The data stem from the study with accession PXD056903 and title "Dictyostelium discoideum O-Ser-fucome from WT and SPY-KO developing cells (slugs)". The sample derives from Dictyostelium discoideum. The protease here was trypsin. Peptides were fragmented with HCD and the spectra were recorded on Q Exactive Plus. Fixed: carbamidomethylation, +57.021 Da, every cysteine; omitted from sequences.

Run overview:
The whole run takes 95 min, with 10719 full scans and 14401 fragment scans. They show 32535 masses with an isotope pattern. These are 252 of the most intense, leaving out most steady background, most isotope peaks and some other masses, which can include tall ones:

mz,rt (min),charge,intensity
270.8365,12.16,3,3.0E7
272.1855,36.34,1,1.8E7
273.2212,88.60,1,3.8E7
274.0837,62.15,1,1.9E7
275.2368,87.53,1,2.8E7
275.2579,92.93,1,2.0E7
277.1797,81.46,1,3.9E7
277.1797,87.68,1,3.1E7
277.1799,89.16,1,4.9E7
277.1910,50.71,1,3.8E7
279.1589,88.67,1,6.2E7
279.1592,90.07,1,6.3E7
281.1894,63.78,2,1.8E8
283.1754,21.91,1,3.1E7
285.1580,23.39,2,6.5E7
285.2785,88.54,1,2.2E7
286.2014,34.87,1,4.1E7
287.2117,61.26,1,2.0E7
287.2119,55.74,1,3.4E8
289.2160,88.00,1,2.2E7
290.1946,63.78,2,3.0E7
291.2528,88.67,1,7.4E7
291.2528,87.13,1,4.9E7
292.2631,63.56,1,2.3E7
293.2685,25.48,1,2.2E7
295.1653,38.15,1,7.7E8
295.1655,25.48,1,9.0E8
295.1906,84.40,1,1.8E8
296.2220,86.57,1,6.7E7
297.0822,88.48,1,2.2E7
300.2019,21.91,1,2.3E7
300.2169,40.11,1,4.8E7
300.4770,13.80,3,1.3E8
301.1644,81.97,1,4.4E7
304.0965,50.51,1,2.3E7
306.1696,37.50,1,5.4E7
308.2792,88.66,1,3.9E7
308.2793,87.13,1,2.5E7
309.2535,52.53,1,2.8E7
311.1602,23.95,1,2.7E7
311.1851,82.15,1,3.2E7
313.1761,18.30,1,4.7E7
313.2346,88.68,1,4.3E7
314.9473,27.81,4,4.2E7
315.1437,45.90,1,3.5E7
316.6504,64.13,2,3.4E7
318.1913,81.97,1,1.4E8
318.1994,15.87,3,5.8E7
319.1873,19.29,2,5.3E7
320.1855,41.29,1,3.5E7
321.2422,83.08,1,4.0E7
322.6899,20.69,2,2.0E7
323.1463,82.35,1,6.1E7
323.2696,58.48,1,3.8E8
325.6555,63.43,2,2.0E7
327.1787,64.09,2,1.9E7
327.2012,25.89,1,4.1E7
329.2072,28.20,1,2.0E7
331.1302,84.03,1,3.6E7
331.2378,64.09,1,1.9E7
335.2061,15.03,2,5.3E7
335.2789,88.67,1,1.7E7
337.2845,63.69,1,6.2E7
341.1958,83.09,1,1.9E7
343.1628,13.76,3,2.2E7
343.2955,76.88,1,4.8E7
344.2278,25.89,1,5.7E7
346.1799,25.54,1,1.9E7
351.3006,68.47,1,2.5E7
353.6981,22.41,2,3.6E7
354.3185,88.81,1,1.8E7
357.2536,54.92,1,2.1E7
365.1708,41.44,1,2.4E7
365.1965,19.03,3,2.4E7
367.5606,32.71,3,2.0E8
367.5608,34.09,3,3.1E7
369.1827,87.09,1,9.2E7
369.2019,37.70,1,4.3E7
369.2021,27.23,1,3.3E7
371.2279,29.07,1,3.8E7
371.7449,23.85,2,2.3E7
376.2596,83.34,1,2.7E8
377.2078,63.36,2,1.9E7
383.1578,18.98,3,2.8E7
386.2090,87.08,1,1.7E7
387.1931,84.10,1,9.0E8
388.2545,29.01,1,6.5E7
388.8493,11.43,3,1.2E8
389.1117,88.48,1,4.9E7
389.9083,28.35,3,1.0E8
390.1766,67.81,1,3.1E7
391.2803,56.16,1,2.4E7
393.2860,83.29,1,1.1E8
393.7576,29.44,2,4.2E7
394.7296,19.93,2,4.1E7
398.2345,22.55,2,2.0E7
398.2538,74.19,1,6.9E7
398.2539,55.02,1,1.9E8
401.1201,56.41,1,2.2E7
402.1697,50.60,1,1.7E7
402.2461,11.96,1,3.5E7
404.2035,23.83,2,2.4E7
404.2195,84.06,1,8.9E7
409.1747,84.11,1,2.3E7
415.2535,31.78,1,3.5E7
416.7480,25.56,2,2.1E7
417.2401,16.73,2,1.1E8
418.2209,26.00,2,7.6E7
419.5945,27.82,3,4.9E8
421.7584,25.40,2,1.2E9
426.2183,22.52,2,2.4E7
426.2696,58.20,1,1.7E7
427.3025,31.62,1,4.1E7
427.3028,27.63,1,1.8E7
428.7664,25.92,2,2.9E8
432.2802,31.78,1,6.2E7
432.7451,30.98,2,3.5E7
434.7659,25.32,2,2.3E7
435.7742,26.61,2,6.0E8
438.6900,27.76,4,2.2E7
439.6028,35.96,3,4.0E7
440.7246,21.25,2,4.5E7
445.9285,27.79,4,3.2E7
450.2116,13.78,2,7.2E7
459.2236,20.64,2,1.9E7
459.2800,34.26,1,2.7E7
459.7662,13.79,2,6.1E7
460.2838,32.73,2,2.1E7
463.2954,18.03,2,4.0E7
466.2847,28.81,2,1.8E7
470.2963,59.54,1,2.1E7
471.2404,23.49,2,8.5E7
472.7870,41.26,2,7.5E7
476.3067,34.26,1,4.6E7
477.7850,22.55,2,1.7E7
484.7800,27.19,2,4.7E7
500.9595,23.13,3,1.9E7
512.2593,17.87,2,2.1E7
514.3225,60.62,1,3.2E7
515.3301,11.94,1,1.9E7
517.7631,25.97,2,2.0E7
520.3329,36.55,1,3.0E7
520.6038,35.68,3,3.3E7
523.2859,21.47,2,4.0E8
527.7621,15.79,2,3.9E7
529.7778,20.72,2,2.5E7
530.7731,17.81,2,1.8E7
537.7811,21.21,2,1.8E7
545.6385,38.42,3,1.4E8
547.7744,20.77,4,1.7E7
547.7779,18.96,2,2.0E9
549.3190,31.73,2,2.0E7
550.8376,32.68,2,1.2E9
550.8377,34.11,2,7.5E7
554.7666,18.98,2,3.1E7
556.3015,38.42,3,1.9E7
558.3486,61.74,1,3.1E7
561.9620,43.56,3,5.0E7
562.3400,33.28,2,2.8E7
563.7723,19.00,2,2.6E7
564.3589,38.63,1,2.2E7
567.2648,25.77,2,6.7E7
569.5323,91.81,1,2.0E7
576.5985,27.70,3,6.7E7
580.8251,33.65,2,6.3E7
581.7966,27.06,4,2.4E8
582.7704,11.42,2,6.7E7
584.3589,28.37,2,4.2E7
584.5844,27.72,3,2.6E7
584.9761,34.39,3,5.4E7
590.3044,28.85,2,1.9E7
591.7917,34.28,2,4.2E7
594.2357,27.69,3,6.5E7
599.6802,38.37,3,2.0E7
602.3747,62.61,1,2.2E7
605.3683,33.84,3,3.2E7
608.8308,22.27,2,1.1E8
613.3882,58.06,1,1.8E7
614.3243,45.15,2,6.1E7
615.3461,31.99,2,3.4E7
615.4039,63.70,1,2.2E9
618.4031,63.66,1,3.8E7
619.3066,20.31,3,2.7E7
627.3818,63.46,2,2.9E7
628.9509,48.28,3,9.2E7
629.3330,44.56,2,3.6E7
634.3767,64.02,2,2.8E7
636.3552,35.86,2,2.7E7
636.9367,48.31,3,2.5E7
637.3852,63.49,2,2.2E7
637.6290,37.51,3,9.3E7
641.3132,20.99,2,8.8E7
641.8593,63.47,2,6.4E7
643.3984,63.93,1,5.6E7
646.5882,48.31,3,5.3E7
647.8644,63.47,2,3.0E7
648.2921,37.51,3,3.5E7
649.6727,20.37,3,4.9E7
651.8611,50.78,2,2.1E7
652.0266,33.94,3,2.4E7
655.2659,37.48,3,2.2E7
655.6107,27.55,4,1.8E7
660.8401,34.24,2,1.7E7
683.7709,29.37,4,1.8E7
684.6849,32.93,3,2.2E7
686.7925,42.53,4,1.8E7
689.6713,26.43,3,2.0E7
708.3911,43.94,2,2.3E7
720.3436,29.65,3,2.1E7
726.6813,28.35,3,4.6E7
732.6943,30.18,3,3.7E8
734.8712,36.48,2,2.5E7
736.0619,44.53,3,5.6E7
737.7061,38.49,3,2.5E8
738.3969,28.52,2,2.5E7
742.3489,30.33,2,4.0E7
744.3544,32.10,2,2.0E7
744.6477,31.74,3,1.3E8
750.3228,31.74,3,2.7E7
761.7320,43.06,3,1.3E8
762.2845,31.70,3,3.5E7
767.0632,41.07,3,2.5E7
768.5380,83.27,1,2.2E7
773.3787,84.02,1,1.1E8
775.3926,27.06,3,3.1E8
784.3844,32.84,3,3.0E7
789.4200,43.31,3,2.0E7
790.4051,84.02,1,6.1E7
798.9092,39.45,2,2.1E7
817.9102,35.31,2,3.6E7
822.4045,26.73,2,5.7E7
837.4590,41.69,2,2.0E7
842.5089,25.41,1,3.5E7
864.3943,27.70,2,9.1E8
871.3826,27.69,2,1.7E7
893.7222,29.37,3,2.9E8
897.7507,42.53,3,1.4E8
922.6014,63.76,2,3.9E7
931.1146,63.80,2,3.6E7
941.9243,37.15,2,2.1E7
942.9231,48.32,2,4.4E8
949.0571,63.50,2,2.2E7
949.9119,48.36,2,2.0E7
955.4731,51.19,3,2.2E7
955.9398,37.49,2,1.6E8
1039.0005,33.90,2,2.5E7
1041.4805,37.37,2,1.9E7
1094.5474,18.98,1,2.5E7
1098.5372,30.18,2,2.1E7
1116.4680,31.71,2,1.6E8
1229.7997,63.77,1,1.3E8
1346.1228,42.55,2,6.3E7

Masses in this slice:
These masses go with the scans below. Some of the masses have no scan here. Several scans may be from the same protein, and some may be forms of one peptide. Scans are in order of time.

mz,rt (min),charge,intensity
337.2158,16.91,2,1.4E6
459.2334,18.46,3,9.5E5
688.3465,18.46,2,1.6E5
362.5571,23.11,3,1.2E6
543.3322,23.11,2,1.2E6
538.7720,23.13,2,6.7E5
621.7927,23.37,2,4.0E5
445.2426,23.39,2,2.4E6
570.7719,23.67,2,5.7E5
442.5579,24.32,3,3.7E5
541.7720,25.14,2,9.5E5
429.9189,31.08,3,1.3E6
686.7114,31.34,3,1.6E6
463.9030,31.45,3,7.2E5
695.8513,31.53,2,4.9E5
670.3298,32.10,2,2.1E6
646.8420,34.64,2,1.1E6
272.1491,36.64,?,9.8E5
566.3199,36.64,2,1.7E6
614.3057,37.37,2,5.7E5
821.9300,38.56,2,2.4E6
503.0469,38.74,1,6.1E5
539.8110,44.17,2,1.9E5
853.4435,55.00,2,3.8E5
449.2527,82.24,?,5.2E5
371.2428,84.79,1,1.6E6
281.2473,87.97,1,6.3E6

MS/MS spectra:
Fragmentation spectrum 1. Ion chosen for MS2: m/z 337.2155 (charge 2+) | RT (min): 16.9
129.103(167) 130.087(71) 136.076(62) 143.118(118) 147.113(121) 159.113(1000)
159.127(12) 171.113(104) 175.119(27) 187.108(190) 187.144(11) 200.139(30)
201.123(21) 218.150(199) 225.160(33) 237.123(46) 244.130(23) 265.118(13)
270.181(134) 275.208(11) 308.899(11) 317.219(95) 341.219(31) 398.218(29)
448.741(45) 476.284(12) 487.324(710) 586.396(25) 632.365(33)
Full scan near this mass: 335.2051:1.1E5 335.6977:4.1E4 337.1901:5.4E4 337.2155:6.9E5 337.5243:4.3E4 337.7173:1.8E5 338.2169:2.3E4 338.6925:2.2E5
What each peak is: y1 +K 147.113; y2 +A 218.150; y3 +V 317.219; y5 +GI 487.324; y6 +V 586.396; b2 +SV 187.108; b3 +G 244.130; y1-H2O 129.103; y1-NH3 130.087; y2-H2O 200.139; y2-NH3 201.123; a2 159.113; int. GI-CO 143.118; int. GI 171.113; int. VGI 270.181; int. GIVA 341.219
Sequences that fit:
* SVGIVAK, 0.99
Protein: ATP synthase peripheral stalk subunit OSCP, mitochondrial (atp5po, Q54RA8)

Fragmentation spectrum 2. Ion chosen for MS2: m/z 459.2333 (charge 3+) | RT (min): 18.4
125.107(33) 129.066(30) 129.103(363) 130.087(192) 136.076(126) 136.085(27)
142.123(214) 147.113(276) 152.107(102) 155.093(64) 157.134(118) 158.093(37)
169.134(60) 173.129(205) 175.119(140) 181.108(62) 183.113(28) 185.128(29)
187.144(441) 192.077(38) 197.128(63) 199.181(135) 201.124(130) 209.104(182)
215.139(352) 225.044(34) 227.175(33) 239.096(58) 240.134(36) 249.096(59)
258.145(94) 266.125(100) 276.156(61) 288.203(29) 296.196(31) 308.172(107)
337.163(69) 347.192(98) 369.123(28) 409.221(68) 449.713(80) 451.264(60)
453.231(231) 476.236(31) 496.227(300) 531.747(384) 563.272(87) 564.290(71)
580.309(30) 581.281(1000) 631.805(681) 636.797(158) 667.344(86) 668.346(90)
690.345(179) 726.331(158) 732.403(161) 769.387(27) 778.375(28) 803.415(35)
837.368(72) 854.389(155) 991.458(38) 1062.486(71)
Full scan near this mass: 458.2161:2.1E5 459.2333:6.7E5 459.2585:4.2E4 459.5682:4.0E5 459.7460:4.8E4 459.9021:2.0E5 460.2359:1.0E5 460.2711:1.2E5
What each peak is: y1 +K 147.113; y2 +E 276.156; y3 +A 347.192; y4 +E 476.236; y5 +S 563.272; y6 +Y 726.331; y7 +Q 854.389; y8++ +H 496.227; y9 +A 1062.486; y9++ 531.747; y10++ +V 581.281; y11++ +T 631.805; b2 +LT 215.139; y1-H2O 129.103; y1-NH3 130.087; y2-H2O 258.145; y7-NH3 837.368; b2-H2O 197.128; b3-H2O 296.196; a2 187.144; precursor-H2O+++ 453.231; int. TV-CO 173.129; int. AH-CO 181.108; int. TV-H2O 183.113; int. TV 201.124; int. AH 209.104; int. HQ 266.125; int. VAH 308.172; int. AHQ 337.163; int. TVAH 409.221; immonium Y 136.076
Sequences that fit:
* LTVAHQYSEAEK, 0.99
Protein: ATP synthase peripheral stalk subunit OSCP, mitochondrial (atp5po, Q54RA8)

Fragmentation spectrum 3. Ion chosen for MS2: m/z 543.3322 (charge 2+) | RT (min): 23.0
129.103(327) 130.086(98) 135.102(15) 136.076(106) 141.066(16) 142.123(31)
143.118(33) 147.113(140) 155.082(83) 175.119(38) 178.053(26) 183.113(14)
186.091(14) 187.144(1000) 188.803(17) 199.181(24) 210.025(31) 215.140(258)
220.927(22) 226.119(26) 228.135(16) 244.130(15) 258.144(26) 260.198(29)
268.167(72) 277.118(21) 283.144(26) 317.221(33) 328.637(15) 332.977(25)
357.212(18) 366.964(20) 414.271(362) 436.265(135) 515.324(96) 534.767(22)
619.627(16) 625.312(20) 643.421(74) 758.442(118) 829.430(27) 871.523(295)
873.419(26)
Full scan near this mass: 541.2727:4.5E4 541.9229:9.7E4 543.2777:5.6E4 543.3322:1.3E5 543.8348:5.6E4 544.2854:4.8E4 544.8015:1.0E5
What each peak is: y1 +K 147.113; y2 +L 260.198; y3 +G 317.221; y4 +P 414.271; y5 +T 515.324; y6 +K 643.421; y7 +D 758.442; y8 +I 871.523; y8++ 436.265; b2 +TI 215.140; y1-H2O 129.103; y1-NH3 130.086; a2 187.144; int. PG 155.082; int. DK 244.130; int. PGL 268.167; int. IDK 357.212
Sequences that fit:
* TIIDKTPGLK, 0.99
Protein: ATP synthase peripheral stalk subunit OSCP, mitochondrial (atp5po, Q54RA8)

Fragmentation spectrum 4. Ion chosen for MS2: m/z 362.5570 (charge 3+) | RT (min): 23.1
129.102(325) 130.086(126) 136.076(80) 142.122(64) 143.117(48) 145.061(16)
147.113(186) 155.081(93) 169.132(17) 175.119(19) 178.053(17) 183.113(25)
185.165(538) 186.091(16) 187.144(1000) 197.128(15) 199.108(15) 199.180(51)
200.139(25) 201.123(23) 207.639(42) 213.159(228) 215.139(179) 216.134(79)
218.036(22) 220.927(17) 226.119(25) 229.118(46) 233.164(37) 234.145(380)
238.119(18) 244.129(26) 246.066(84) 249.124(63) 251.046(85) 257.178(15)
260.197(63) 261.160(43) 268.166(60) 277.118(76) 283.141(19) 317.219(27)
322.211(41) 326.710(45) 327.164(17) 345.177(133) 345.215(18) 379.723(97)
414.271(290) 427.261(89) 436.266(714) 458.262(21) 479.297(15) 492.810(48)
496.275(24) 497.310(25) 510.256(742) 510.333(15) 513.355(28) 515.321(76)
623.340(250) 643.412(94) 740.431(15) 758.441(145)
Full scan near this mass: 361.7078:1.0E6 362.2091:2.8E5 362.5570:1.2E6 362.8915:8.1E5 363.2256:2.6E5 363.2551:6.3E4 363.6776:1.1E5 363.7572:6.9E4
Same neutral mass as scan 3, at another charge and at about the same time. Recurring here: that scan's y1, y2, y3, y4, y5, y6, y7 and y8++.
What each peak is: y1 +K 147.113; y2 +L 260.197; y3 +G 317.219; y4 +P 414.271; y4++ 207.639; y5 +T 515.321; y6 +K 643.412; y6++ 322.211; y7 +D 758.441; y7++ 379.723; y8++ +I 436.266; y9++ +I 492.810; b2 +TI 215.139; y1-H2O 129.102; y1-NH3 130.086; y5-H2O 497.310; y7-H2O 740.431; y8-H2O++ 427.261; b2-H2O 197.128; a2 187.144; int. PG 155.081; int. TP 199.108; int. ID-CO 201.123; int. DK-CO 216.134; int. ID 229.118; int. DK 244.129; int. PGL 268.166; int. DKT-H2O 327.164; int. DKT 345.177; int. IDKT 458.262
Sequences that fit:
* TIIDKTPGLK, 0.99
Protein: ATP synthase peripheral stalk subunit OSCP, mitochondrial (atp5po, Q54RA8)

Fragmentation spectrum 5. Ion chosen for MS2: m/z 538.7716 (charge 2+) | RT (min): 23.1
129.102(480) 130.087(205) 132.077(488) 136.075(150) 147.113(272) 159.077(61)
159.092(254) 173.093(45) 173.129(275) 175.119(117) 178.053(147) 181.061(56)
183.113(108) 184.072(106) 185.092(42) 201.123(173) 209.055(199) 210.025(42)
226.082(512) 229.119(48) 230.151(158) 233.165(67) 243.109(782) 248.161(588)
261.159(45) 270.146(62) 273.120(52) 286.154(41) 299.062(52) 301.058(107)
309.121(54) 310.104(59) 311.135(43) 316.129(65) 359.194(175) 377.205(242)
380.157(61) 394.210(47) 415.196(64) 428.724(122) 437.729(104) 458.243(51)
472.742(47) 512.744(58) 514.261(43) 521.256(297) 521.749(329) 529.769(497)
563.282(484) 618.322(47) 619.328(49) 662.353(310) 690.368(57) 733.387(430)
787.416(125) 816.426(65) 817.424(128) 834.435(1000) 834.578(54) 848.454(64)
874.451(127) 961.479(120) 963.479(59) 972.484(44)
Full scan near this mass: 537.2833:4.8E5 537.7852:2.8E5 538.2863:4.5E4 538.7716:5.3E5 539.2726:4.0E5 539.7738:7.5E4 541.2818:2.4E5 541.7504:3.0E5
What each peak is: y1 +K 147.113; y2 +T 248.161; y3 +E 377.205; y4 +W 563.282; y5 +V 662.353; y6 +A 733.387; y7 +T 834.435; b2 +NQ 243.109; b4 +TA 415.196; b5 +V 514.261; y1-H2O 129.102; y1-NH3 130.087; y2-H2O 230.151; y3-H2O 359.194; y7-H2O 816.426; y8-H2O++ 472.742; b2-NH3 226.082; precursor-H2O++ 529.769; int. TA 173.093; int. VW 286.154; int. WE 316.129; int. TAVW 458.243; immonium W 159.092
Sequences that fit:
* NQTAVWETK, 0.99
Protein: ATP synthase peripheral stalk subunit OSCP, mitochondrial (atp5po, Q54RA8)

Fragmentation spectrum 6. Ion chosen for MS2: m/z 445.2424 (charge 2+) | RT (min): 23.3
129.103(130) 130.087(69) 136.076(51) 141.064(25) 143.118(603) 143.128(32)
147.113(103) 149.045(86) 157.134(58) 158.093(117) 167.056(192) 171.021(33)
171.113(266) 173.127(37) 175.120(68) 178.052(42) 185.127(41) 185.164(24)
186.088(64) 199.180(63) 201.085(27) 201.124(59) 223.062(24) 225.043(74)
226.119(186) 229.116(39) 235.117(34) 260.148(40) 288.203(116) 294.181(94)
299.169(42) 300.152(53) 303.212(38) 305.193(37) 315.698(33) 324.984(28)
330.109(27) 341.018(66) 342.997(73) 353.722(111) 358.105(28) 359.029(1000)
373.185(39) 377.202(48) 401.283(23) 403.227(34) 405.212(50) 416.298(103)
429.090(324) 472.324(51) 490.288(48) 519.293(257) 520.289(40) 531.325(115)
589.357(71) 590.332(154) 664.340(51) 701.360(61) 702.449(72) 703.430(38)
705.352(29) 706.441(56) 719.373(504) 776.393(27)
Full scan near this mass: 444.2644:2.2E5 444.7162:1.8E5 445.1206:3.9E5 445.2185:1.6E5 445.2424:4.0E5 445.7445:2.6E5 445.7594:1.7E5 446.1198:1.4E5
What each peak is: y1 +K 147.113; y2 +F 294.181; y4 +PQ 519.293; y4++ 260.148; y5 +A 590.332; y6 +E 719.373; b2 +AV 171.113; b3 +E 300.152; y1-H2O 129.103; y1-NH3 130.087; y3-NH3 405.212; y6-H2O 701.360; a2 143.118; int. PQF 373.185
Sequences that fit:
* AVEAPQFK, 0.99
Protein: ATP synthase peripheral stalk subunit OSCP, mitochondrial (atp5po, Q54RA8)

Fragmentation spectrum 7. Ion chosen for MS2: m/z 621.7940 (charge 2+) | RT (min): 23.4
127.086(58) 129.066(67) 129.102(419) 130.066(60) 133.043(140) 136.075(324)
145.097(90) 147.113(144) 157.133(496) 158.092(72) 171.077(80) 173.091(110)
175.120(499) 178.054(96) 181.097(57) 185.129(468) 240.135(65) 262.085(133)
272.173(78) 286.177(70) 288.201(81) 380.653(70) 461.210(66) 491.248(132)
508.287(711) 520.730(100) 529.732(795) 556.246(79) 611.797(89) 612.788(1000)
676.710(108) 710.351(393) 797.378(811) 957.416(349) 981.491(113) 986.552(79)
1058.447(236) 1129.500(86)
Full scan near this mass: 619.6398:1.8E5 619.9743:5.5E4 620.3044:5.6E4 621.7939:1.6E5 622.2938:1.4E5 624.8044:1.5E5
What each peak is: y1 +R 175.120; y2 +I 288.201; y4 +GY 508.287; y6 +SD 710.351; y7 +S 797.378; y8 +C 957.416; y9 +T 1058.447; y9++ 529.732; y10 +A 1129.500; b2 +LA 185.129; b3 +T 286.177; y1-NH3 158.092; y9-H2O++ 520.730; y10-H2O++ 556.246; a2 157.133; precursor-H2O++ 612.788; int. AT-CO 145.097; int. AT 173.091; int. TC 262.085; immonium C(cam) 133.043; immonium Y 136.075
Sequences that fit:
* LATCSSDGYIR, 0.99
Protein: Uncharacterized protein (DDB_G0277257, Q86K39)

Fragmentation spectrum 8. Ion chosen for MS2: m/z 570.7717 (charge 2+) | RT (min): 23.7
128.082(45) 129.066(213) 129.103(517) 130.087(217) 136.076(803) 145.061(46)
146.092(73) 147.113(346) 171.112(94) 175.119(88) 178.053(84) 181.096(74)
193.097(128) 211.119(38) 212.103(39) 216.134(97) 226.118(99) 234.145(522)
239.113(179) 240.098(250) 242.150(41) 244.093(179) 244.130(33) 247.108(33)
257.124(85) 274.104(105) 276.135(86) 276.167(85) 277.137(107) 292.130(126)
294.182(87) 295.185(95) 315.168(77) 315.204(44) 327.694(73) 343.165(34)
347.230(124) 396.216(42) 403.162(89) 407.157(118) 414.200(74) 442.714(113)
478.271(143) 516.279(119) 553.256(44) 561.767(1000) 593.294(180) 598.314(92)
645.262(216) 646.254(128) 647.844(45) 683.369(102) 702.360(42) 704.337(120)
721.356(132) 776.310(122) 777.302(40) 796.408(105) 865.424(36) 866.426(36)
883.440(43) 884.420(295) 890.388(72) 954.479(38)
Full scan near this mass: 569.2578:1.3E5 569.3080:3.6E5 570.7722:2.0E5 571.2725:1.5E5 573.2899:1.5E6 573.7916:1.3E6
What each peak is: y1 +K 147.113; y2 +S 234.145; y3 +I 347.230; y4 +M 478.271; y5 +D 593.294; y6 +Q 721.356; y7 +Y 884.420; y7++ 442.714; b2 +QQ 257.124; y1-H2O 129.103; y1-NH3 130.087; y2-H2O 216.134; b2-H2O 239.113; b2-NH3 240.098; b3-NH3 403.162; b5-H2O 645.262; b5-NH3 646.254; b6-H2O 776.310; precursor-H2O++ 561.767; int. QD 244.093; int. QY 292.130; int. YQD 407.157; immonium Y 136.076
Sequences that fit:
* QQYQDMISK, 0.99
Protein: ATP synthase peripheral stalk subunit OSCP, mitochondrial (atp5po, Q54RA8)

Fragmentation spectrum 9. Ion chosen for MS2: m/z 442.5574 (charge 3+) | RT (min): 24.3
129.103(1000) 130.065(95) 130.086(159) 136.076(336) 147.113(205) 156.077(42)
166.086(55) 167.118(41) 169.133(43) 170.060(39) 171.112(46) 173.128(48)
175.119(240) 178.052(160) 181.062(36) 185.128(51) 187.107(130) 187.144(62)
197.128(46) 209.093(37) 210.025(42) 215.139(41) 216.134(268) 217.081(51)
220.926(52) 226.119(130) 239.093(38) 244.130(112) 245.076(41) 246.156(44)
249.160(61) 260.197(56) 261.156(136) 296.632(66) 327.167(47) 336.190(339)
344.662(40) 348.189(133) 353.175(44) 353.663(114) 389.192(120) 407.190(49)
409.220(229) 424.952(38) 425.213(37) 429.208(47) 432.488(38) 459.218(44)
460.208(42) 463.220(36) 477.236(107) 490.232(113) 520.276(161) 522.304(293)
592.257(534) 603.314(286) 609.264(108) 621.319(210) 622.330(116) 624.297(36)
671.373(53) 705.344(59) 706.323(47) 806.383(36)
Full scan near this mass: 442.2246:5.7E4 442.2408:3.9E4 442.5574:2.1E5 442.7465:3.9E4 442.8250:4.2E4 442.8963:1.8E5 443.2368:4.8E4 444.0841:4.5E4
What each peak is: y2 +KN 261.156; y3 +S 348.189; y4 +E 477.236; y5 +D 592.257; y5++ 296.632; y6 +L 705.344; y6++ 353.175; y7 +T 806.383; b2 +DK 244.130; b3 +Y 407.190; b4 +L 520.276; b5 +T 621.319; y3-NH3++ 166.086; y4-H2O 459.218; y4-NH3 460.208; y6-NH3++ 344.662; b2-H2O 226.119; b5-H2O 603.314; a2 216.134; immonium Y 136.076
Sequences that fit:
* DKYLTLDESKN, 0.99
Protein: ATP synthase peripheral stalk subunit OSCP, mitochondrial (atp5po, Q54RA8)

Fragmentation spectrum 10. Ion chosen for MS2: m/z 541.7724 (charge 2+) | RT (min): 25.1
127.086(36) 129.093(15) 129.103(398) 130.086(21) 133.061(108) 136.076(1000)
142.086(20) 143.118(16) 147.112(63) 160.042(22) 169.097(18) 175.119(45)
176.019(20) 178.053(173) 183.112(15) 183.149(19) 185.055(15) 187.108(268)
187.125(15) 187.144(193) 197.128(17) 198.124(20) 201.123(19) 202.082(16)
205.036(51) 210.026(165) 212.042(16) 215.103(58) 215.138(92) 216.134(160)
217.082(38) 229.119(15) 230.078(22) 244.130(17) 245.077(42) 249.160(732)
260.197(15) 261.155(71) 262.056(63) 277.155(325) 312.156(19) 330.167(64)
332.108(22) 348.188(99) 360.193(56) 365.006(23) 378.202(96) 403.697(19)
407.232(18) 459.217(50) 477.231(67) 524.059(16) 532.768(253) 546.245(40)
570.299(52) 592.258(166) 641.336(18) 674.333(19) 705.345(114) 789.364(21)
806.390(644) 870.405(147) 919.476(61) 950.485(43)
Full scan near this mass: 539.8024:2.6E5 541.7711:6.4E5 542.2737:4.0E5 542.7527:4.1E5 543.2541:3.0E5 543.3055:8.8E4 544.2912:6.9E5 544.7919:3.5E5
Compared with scan 9, the neutral mass is about 243.12 Da lighter. Shared peaks include that scan's y2, y3, y4, y5, y6 and y7. Moved by the same mass: scan 9's b4 to 277.155 (b2 here), b5 to 378.202 (b3 here).
What each peak is: y1 +N 133.061; y2 +K 261.155; y3 +S 348.188; y4 +E 477.231; y5 +D 592.258; y6 +L 705.345; y7 +T 806.390; y7++ 403.697; y8 +L 919.476; b2 +YL 277.155; b3 +T 378.202; b8 950.485; y2-NH3 244.130; y4-H2O 459.217; y7-NH3 789.364; b3-H2O 360.193; a2 249.160; precursor-H2O++ 532.768; int. LT-CO 187.144; int. LT-H2O 197.128; int. SK-H2O 198.124; int. LD-CO 201.123; int. LT 215.138; int. SK 216.134; int. ES 217.082; int. LD 229.119; int. DE 245.077; int. TLD-H2O 312.156; int. TLD 330.167; int. DES 332.108; immonium Y 136.076
Sequences that fit:
* YLTLDESKN, 0.99
Protein: ATP synthase peripheral stalk subunit OSCP, mitochondrial (atp5po, Q54RA8)
Probable co-eluting peptide: DVDNAYM[Oxidation]IK [z=2] - y1 147.112; b2 215.103; y2 260.197; y3 407.232; y4 570.299; y5 641.336; y7 870.405

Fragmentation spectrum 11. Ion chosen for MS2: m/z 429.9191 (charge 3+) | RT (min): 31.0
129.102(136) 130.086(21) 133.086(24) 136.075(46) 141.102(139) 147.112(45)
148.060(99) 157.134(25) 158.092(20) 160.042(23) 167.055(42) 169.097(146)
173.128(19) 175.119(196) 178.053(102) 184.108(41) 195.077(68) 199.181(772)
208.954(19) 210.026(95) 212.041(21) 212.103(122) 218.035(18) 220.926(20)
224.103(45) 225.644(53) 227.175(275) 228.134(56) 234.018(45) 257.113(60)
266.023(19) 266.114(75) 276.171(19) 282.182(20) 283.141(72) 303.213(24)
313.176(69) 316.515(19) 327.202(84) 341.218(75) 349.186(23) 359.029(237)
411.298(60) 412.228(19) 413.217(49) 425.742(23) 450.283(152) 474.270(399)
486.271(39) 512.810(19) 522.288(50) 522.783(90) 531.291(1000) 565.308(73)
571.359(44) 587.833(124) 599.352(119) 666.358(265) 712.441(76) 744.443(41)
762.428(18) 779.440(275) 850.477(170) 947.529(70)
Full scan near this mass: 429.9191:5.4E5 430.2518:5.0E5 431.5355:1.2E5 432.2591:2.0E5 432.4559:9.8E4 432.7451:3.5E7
What each peak is: y1 +R 175.119; y2 +K 303.213; y3 +F 450.283; y3++ 225.644; y4 +D 565.308; y5 +T 666.358; y6 +L 779.440; y7 +A 850.477; y7++ 425.742; y8 +P 947.529; y8++ 474.270; y8+++ 316.515; y9++ +N 531.291; y10++ +I 587.833; b2 +LI 227.175; b3 +N 341.218; y1-NH3 158.092; y9-H2O++ 522.288; a2 199.181; int. PA-CO 141.102; int. PA 169.097; int. NP-CO 184.108; int. NP 212.103; int. IN 228.134; int. FK 276.171; int. PAL 282.182; int. NPA 283.141
Sequences that fit:
* LINPALTDFKR, 0.99
Protein: ATP synthase peripheral stalk subunit OSCP, mitochondrial (atp5po, Q54RA8)

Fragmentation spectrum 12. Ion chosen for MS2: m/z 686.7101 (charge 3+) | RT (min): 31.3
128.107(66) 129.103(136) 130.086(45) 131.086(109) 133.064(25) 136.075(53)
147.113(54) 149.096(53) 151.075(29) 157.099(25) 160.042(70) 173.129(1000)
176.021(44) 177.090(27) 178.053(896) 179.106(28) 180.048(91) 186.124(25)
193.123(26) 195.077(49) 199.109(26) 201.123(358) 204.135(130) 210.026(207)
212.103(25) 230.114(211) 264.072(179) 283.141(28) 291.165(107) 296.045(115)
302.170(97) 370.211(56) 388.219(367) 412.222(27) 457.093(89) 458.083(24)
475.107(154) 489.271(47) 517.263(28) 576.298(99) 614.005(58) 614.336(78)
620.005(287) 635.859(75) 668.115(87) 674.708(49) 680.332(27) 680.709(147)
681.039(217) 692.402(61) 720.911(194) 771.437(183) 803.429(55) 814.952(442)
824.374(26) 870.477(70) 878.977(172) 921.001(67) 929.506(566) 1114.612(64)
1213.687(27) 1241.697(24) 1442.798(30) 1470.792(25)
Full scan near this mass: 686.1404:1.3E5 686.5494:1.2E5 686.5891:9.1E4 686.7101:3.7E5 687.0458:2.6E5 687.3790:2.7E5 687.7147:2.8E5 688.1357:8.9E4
What each peak is: y1 +K 147.113; y2 +G 204.135; y3 +S 291.165; y4 +P 388.219; y5 +T 489.271; y6 +S 576.298; y8 +NI 803.429; y11 +PTI 1114.612; y12++ +R 635.859; y13++ +L 692.402; y14++ +G 720.911; y15++ +T 771.437; y16++ +S 814.952; y17++ +Q 878.977; y18++ +T 929.506; y18+++ 620.005; b2 +SI 201.123; b3 +T 302.170; b5 +QS 517.263; y1-H2O 129.103; y1-NH3 130.086; y2-H2O 186.124; y4-H2O 370.211; y17-NH3++ 870.477; y18-NH3++ 921.001; b4-H2O 412.222; a2 173.129; precursor-H2O+++ 680.709; precursor-NH3+++ 681.039; int. PT 199.109; int. TQ-H2O 212.103; int. TQ 230.114
Sequences that fit:
* SITQSTGLRPTINISTPSGK, 0.99
Protein: ATP synthase peripheral stalk subunit OSCP, mitochondrial (atp5po, Q54RA8)

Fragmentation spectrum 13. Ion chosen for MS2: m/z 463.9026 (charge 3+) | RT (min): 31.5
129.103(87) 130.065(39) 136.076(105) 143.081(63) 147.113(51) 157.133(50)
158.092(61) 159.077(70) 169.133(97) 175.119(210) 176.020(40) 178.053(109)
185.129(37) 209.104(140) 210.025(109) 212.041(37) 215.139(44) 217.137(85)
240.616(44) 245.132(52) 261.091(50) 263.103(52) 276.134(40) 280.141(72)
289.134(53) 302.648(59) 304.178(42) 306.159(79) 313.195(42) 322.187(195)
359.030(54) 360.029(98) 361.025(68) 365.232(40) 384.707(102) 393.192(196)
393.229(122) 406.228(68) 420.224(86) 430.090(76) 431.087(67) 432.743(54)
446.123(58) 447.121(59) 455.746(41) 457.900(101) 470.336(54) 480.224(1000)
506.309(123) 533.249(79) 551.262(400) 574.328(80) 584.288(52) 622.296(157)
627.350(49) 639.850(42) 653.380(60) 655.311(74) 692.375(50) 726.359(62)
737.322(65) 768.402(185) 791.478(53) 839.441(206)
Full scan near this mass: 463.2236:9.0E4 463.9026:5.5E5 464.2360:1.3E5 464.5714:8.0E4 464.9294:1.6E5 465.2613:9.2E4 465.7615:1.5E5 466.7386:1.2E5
What each peak is: y1 +R 175.119; y2 +M 306.159; y3 +S 393.192; y4 +S 480.224; y4++ 240.616; y5 +A 551.262; y5++ 276.134; y6 +A 622.296; y7 +D 737.322; b2 +IA 185.129; b3 +H 322.187; b4 +A 393.229; b5 +L 506.309; b6 +F 653.380; b7 +D 768.402; b7++ 384.707; b8 +A 839.441; b8++ 420.224; b9++ +A 455.746; y1-NH3 158.092; y2-NH3 289.134; y5-H2O 533.249; y6-H2O++ 302.648; b3-H2O 304.178; a2 157.133; a4 365.232; precursor-H2O+++ 457.900; int. AA 143.081; int. AS 159.077; int. AH 209.104; int. FD 263.103; int. AHA 280.141
Sequences that fit:
* IAHALFDAASSMR, 0.99
Protein: ATP synthase peripheral stalk subunit OSCP, mitochondrial (atp5po, Q54RA8)

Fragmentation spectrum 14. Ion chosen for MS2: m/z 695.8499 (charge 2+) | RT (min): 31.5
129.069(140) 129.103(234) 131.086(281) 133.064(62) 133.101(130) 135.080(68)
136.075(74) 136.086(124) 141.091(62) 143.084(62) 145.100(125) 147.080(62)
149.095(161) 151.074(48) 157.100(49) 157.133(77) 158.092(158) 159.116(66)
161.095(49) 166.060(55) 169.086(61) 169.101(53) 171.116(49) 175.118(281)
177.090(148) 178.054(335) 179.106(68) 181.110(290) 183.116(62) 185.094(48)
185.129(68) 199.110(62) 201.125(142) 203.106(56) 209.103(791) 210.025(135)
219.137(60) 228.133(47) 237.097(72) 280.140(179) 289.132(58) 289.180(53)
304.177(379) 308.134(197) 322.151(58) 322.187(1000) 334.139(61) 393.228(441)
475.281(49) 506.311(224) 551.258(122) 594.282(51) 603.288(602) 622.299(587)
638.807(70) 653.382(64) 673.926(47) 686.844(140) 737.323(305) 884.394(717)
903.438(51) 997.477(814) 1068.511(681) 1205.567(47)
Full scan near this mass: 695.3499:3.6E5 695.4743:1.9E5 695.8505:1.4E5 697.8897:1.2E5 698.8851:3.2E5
What each peak is: y1 +R 175.118; y5 551.258; y6 +A 622.299; y7 +D 737.323; y8 +F 884.394; y9 +L 997.477; y10 +A 1068.511; y11 +H 1205.567; y11++ 603.288; y12++ +A 638.807; b2 +IA 185.129; b3 +H 322.187; b4 +A 393.228; b5 +L 506.311; b6 +F 653.382; y1-NH3 158.092; y2-NH3 289.132; y11-H2O++ 594.282; b3-H2O 304.177; a2 157.133; precursor-NH3++ 686.844; int. AH-CO 181.110; int. AH 209.103; int. AHA 280.140; int. FDA 334.139
Sequences that fit:
* IAHALFDAASSMR via the M+1 peak, 0.99
Protein: ATP synthase peripheral stalk subunit OSCP, mitochondrial (atp5po, Q54RA8)

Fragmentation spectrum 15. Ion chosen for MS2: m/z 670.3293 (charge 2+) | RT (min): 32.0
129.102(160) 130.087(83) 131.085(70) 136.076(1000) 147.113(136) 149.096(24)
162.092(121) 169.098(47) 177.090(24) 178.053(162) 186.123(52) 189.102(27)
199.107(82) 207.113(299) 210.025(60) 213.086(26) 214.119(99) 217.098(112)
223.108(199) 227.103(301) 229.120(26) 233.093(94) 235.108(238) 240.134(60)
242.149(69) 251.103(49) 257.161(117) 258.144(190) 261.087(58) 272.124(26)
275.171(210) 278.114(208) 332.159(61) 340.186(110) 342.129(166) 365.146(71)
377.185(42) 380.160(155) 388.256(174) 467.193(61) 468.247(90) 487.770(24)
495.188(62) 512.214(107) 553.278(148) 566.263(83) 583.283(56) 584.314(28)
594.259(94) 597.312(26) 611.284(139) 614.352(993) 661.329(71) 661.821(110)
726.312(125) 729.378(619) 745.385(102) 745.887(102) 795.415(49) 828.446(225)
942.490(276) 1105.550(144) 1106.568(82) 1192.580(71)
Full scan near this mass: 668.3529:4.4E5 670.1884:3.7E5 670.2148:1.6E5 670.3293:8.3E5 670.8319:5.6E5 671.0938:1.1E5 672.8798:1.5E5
What each peak is: y1 +K 147.113; y2 +Q 275.171; y3 +I 388.256; y5 +PE 614.352; y6 +D 729.378; y7 +V 828.446; y8 +N 942.490; y9 +Y 1105.550; y9++ 553.278; y10 +S 1192.580; b2 +FS 235.108; b4 +YN 512.214; b5 +V 611.284; b6 +D 726.312; y1-H2O 129.102; y1-NH3 130.087; y2-H2O 257.161; y2-NH3 258.144; b2-H2O 217.098; b3-H2O 380.160; b4-NH3 495.188; b5-NH3 594.259; a2 207.113; precursor-H2O++ 661.329; precursor-NH3++ 661.821; int. NV-CO 186.123; int. PE-CO 199.107; int. DP 213.086; int. NV 214.119; int. SY-CO 223.108; int. PE 227.103; int. SY-H2O 233.093; int. IQ 242.149; int. SY 251.103; int. YN 278.114; int. PEI 340.186; int. DPE 342.129; int. SYN 365.146; int. YNV 377.185; int. PEIQ 468.247; immonium Y 136.076
Sequences that fit:
* FSYNVDPEIQK, 0.99
Protein: ATP synthase peripheral stalk subunit OSCP, mitochondrial (atp5po, Q54RA8)

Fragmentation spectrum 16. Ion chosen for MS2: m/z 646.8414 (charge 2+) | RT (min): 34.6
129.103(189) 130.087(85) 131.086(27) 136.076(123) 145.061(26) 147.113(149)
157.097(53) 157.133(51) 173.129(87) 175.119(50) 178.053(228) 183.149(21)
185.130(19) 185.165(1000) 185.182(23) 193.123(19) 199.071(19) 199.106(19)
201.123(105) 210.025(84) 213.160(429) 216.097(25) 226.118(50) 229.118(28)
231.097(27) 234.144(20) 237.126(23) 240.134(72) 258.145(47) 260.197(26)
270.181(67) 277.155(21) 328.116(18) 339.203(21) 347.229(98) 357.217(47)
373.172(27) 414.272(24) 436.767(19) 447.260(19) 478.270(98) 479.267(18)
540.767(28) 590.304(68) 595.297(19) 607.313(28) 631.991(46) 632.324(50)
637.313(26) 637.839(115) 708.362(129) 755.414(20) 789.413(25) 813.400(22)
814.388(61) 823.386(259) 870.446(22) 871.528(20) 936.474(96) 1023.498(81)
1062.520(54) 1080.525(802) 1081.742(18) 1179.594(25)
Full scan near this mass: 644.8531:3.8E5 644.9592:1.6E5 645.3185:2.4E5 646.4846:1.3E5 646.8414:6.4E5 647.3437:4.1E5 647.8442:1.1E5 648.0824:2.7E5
What each peak is: y1 +K 147.113; y2 +I 260.197; y3 +S 347.229; y4 +M 478.270; y5 +E 607.313; y6 +T 708.362; y7 +D 823.386; y8 +L 936.474; y9 +S 1023.498; y10 +G 1080.525; y10++ 540.767; y11 +V 1179.594; y11++ 590.304; b2 +LV 213.160; b3 +G 270.181; b4 +S 357.217; y1-H2O 129.103; y1-NH3 130.087; y10-H2O 1062.520; b4-H2O 339.203; a2 185.165; precursor-H2O++ 637.839; int. GS 145.061; int. VG 157.097; int. SL-CO 173.129; int. SL 201.123; int. LD 229.118; int. TE 231.097; int. GSL-H2O 240.134; int. GSL 258.145; int. GSLD 373.172
Sequences that fit:
* LVGSLDTEMSIK, 0.99
Protein: ATP synthase peripheral stalk subunit OSCP, mitochondrial (atp5po, Q54RA8)

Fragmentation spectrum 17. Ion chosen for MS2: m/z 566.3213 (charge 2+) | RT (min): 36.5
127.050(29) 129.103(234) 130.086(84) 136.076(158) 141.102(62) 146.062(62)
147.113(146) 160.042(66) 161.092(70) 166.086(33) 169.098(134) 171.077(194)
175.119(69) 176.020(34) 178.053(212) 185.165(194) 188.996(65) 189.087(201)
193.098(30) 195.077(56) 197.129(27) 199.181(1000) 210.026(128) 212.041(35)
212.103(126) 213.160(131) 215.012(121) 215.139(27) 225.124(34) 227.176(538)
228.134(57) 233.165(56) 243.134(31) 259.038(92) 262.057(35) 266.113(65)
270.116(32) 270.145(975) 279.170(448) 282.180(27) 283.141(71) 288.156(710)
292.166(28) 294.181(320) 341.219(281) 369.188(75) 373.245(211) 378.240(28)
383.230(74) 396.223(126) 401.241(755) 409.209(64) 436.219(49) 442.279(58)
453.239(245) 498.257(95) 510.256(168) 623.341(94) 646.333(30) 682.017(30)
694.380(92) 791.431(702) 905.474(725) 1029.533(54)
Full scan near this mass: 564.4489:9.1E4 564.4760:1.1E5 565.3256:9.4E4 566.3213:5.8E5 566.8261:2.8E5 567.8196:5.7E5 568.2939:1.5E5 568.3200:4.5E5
Relative to scan 11, the neutral mass is about 156.11 Da lighter. Shared peaks include scan 11's b2 and b3. Moved by the same mass: scan 11's y3 to 294.181 (y2 here), y4 to 409.209 (y3 here), y5 to 510.256 (y4 here), y6 to 623.341 (y5 here), y7 to 694.380 (y6 here).
What each peak is: y1 +K 147.113; y2 +F 294.181; y3 +D 409.209; y4 +T 510.256; y5 +L 623.341; y6 +A 694.380; y7 +P 791.431; y7++ 396.223; y8 +N 905.474; y8++ 453.239; b2 +LI 227.176; b3 +N 341.219; y1-H2O 129.103; y1-NH3 130.086; a2 199.181; int. PA-CO 141.102; int. PA 169.098; int. LT-H2O 197.129; int. NP 212.103; int. LT 215.139; int. IN 228.134; int. PAL 282.180; int. NPA 283.141; int. PALT 383.230; int. PALTD 498.257
Sequences that fit:
* LINPALTDFK, 0.90
Protein: ATP synthase peripheral stalk subunit OSCP, mitochondrial (atp5po, Q54RA8)

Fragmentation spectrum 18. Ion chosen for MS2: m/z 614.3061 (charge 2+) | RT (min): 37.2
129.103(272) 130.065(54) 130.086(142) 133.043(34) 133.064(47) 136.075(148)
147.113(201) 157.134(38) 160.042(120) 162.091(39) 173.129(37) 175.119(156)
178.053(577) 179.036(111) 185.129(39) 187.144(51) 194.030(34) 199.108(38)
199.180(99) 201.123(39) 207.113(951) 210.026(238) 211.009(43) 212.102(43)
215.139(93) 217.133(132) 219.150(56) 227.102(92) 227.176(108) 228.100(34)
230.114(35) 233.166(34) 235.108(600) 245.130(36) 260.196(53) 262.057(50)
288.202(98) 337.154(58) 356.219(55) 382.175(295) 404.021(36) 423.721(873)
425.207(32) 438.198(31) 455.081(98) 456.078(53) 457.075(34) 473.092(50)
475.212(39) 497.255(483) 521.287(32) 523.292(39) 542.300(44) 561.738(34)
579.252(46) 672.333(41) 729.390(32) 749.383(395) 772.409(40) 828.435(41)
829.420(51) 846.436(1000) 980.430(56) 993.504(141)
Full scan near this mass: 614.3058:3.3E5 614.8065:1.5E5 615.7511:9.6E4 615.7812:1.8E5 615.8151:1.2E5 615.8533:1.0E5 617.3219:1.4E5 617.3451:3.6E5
What each peak is: y1 +K 147.113; y4 +TQF 523.292; y6 +PE 749.383; y7 +P 846.436; y7++ 423.721; y8 +F 993.504; y8++ 497.255; b2 +SF 235.108; b3 +F 382.175; y1-H2O 129.103; y1-NH3 130.086; a2 207.113; int. PE-CO 199.108; int. TQ-H2O 212.102; int. FP-CO 217.133; int. PE 227.102; int. TQ 230.114; int. FP 245.130
Sequences that fit:
* SFFPPETQFK, 0.98
Protein: ATP synthase peripheral stalk subunit OSCP, mitochondrial (atp5po, Q54RA8)

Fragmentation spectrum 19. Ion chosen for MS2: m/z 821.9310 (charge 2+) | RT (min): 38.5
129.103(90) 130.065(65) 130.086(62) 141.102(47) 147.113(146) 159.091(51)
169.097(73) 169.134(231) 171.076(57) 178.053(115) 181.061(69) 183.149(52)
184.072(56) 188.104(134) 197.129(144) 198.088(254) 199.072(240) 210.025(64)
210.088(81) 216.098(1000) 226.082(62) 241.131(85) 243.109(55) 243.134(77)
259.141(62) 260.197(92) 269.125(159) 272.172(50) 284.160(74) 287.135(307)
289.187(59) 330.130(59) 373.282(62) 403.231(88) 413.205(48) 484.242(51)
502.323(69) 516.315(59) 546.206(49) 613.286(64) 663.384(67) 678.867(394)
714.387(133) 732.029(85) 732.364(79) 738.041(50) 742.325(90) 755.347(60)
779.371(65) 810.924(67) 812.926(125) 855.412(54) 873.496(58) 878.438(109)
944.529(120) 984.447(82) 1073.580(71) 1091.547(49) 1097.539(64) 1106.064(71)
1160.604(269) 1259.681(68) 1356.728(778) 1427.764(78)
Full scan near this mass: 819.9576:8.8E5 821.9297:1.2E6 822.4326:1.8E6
What each peak is: y1 +K 147.113; y2 +L 260.197; y3 +I 373.282; y4 +E 502.323; y7 +EEI 873.496; y8 +A 944.529; y9 +E 1073.580; y10 +S 1160.604; y11 +V 1259.681; y12 +P 1356.728; y12++ 678.867; y13 +A 1427.764; y13++ 714.387; b2 +NT 216.098; b3 +A 287.135; y1-H2O 129.103; y1-NH3 130.086; b2-H2O 198.088; b2-NH3 199.072; b3-H2O 269.125; a2 188.104; a3 259.141; precursor-H2O++ 812.926; int. AP-CO 141.102; int. AP 169.097; int. PV-CO 169.134; int. PV 197.129; int. EI 243.134; int. PVS 284.160; int. EAE 330.130; int. PVSE 413.205; int. PVSEA 484.242; int. PVSEAE 613.286
Sequences that fit:
* NTAPVSEAEEIEILK, 0.99
Protein: ATP synthase peripheral stalk subunit OSCP, mitochondrial (atp5po, Q54RA8)

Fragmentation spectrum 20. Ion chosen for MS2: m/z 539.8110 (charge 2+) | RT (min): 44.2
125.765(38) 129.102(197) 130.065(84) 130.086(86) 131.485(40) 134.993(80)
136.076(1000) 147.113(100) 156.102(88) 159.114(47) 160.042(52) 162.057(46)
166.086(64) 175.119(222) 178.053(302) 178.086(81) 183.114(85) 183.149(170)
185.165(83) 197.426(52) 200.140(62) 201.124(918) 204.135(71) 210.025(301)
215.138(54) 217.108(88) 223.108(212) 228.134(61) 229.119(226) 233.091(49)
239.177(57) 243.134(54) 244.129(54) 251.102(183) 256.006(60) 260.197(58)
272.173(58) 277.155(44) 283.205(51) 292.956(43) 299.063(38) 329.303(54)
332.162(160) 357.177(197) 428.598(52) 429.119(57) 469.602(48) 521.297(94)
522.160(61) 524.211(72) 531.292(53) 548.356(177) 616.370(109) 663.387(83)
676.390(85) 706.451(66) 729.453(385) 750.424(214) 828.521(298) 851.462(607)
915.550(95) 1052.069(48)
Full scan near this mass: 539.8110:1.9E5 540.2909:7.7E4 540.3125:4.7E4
What each peak is: y1 +K 147.113; y2 +L 260.197; y5 +ENL 616.370; y6 +L 729.453; y7 +V 828.521; y8 +S 915.550; b2 +YS 251.102; y1-H2O 129.102; y1-NH3 130.086; b2-H2O 233.091; b3-H2O 332.162; a2 223.108; precursor-NH3++ 531.292; int. LEN 357.177; immonium Y 136.076
Sequences that fit:
* YSVLENLLK, 0.95
Protein: Uncharacterized protein (DDB_G0273421, Q557I9)

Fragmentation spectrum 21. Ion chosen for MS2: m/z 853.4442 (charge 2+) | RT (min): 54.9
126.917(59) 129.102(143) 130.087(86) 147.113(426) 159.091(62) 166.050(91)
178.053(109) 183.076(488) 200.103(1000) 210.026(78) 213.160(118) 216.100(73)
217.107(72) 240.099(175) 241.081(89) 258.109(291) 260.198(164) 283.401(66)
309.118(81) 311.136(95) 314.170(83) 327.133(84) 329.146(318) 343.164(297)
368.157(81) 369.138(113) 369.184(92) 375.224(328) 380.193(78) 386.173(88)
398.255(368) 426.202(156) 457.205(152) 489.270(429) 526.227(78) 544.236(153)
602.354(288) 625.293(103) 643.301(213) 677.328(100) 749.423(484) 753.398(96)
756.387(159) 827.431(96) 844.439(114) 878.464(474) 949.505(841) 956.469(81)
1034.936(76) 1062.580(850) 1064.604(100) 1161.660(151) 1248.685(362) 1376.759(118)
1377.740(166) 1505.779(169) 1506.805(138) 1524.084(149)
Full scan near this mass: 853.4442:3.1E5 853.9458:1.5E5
What each peak is: y1 +K 147.113; y2 +I 260.198; y3 +D 375.224; y4 +N 489.270; y5 +L 602.354; y6 +F 749.423; y7 +E 878.464; y8 +A 949.505; y9 +L 1062.580; y10 +V 1161.660; y11 +S 1248.685; y12 +Q 1376.759; y13 +E 1505.779; y13++ 753.398; b2 +AQ 200.103; b3 +E 329.146; b4 +Q 457.205; b5 +S 544.236; b6 +V 643.301; b7 +L 756.387; b8 +A 827.431; b9 +E 956.469; y1-H2O 129.102; y1-NH3 130.087; b2-NH3 183.076; b3-H2O 311.136; b5-H2O 526.227; b6-H2O 625.293; precursor-NH3++ 844.439; int. VL 213.160; int. QS 216.100; int. QE-H2O 240.099; int. QE 258.109; int. LAE 314.170; int. LND 343.164
Sequences that fit:
* AQEQSVLAEFLNDIK via the M+1 peak, 0.99
Protein: ATP synthase peripheral stalk subunit OSCP, mitochondrial (atp5po, Q54RA8)

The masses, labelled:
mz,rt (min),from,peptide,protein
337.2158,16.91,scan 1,SVGIVAK,atp5po
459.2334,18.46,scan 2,LTVAHQYSEAEK,atp5po
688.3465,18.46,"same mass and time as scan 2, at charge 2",LTVAHQYSEAEK,atp5po
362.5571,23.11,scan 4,TIIDKTPGLK,atp5po
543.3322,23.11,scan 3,TIIDKTPGLK,atp5po
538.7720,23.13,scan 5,NQTAVWETK,atp5po
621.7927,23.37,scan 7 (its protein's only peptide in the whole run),LATCSSDGYIR,Uncharacterized protein (Q86K39) (rests on one peptide)
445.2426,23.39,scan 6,AVEAPQFK,atp5po
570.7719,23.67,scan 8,QQYQDMISK,atp5po
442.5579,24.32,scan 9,DKYLTLDESKN,atp5po
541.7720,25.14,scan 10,YLTLDESKN,atp5po
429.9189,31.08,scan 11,LINPALTDFKR,atp5po
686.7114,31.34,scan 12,SITQSTGLRPTINISTPSGK,atp5po
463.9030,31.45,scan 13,IAHALFDAASSMR,atp5po
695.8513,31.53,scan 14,IAHALFDAASSMR via the M+1 peak,atp5po
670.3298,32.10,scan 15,FSYNVDPEIQK,atp5po
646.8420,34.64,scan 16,LVGSLDTEMSIK,atp5po
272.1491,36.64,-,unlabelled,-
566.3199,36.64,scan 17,LINPALTDFK,atp5po
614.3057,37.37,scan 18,SFFPPETQFK,atp5po
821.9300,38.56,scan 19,NTAPVSEAEEIEILK,atp5po
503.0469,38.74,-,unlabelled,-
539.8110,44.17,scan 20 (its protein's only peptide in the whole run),YSVLENLLK,Uncharacterized protein (Q557I9) (rests on one peptide)
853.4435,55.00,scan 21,AQEQSVLAEFLNDIK via the M+1 peak,atp5po
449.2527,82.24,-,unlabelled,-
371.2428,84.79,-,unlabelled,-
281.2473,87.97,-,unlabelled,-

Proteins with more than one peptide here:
- Scans 1, 2, 3, 4, 5, 6, 8, 9, 10, 11, 12, 13, 14, 15, 16, 17, 18, 19 and 21: 17 peptides of ATP synthase peripheral stalk subunit OSCP, mitochondrial (atp5po, Q54RA8). These scans cover residues 22-44, 52-60, 69-108, 115-124, 168-202, 211-231, 255-269, 274-282 and 286-296 of its 296 residues.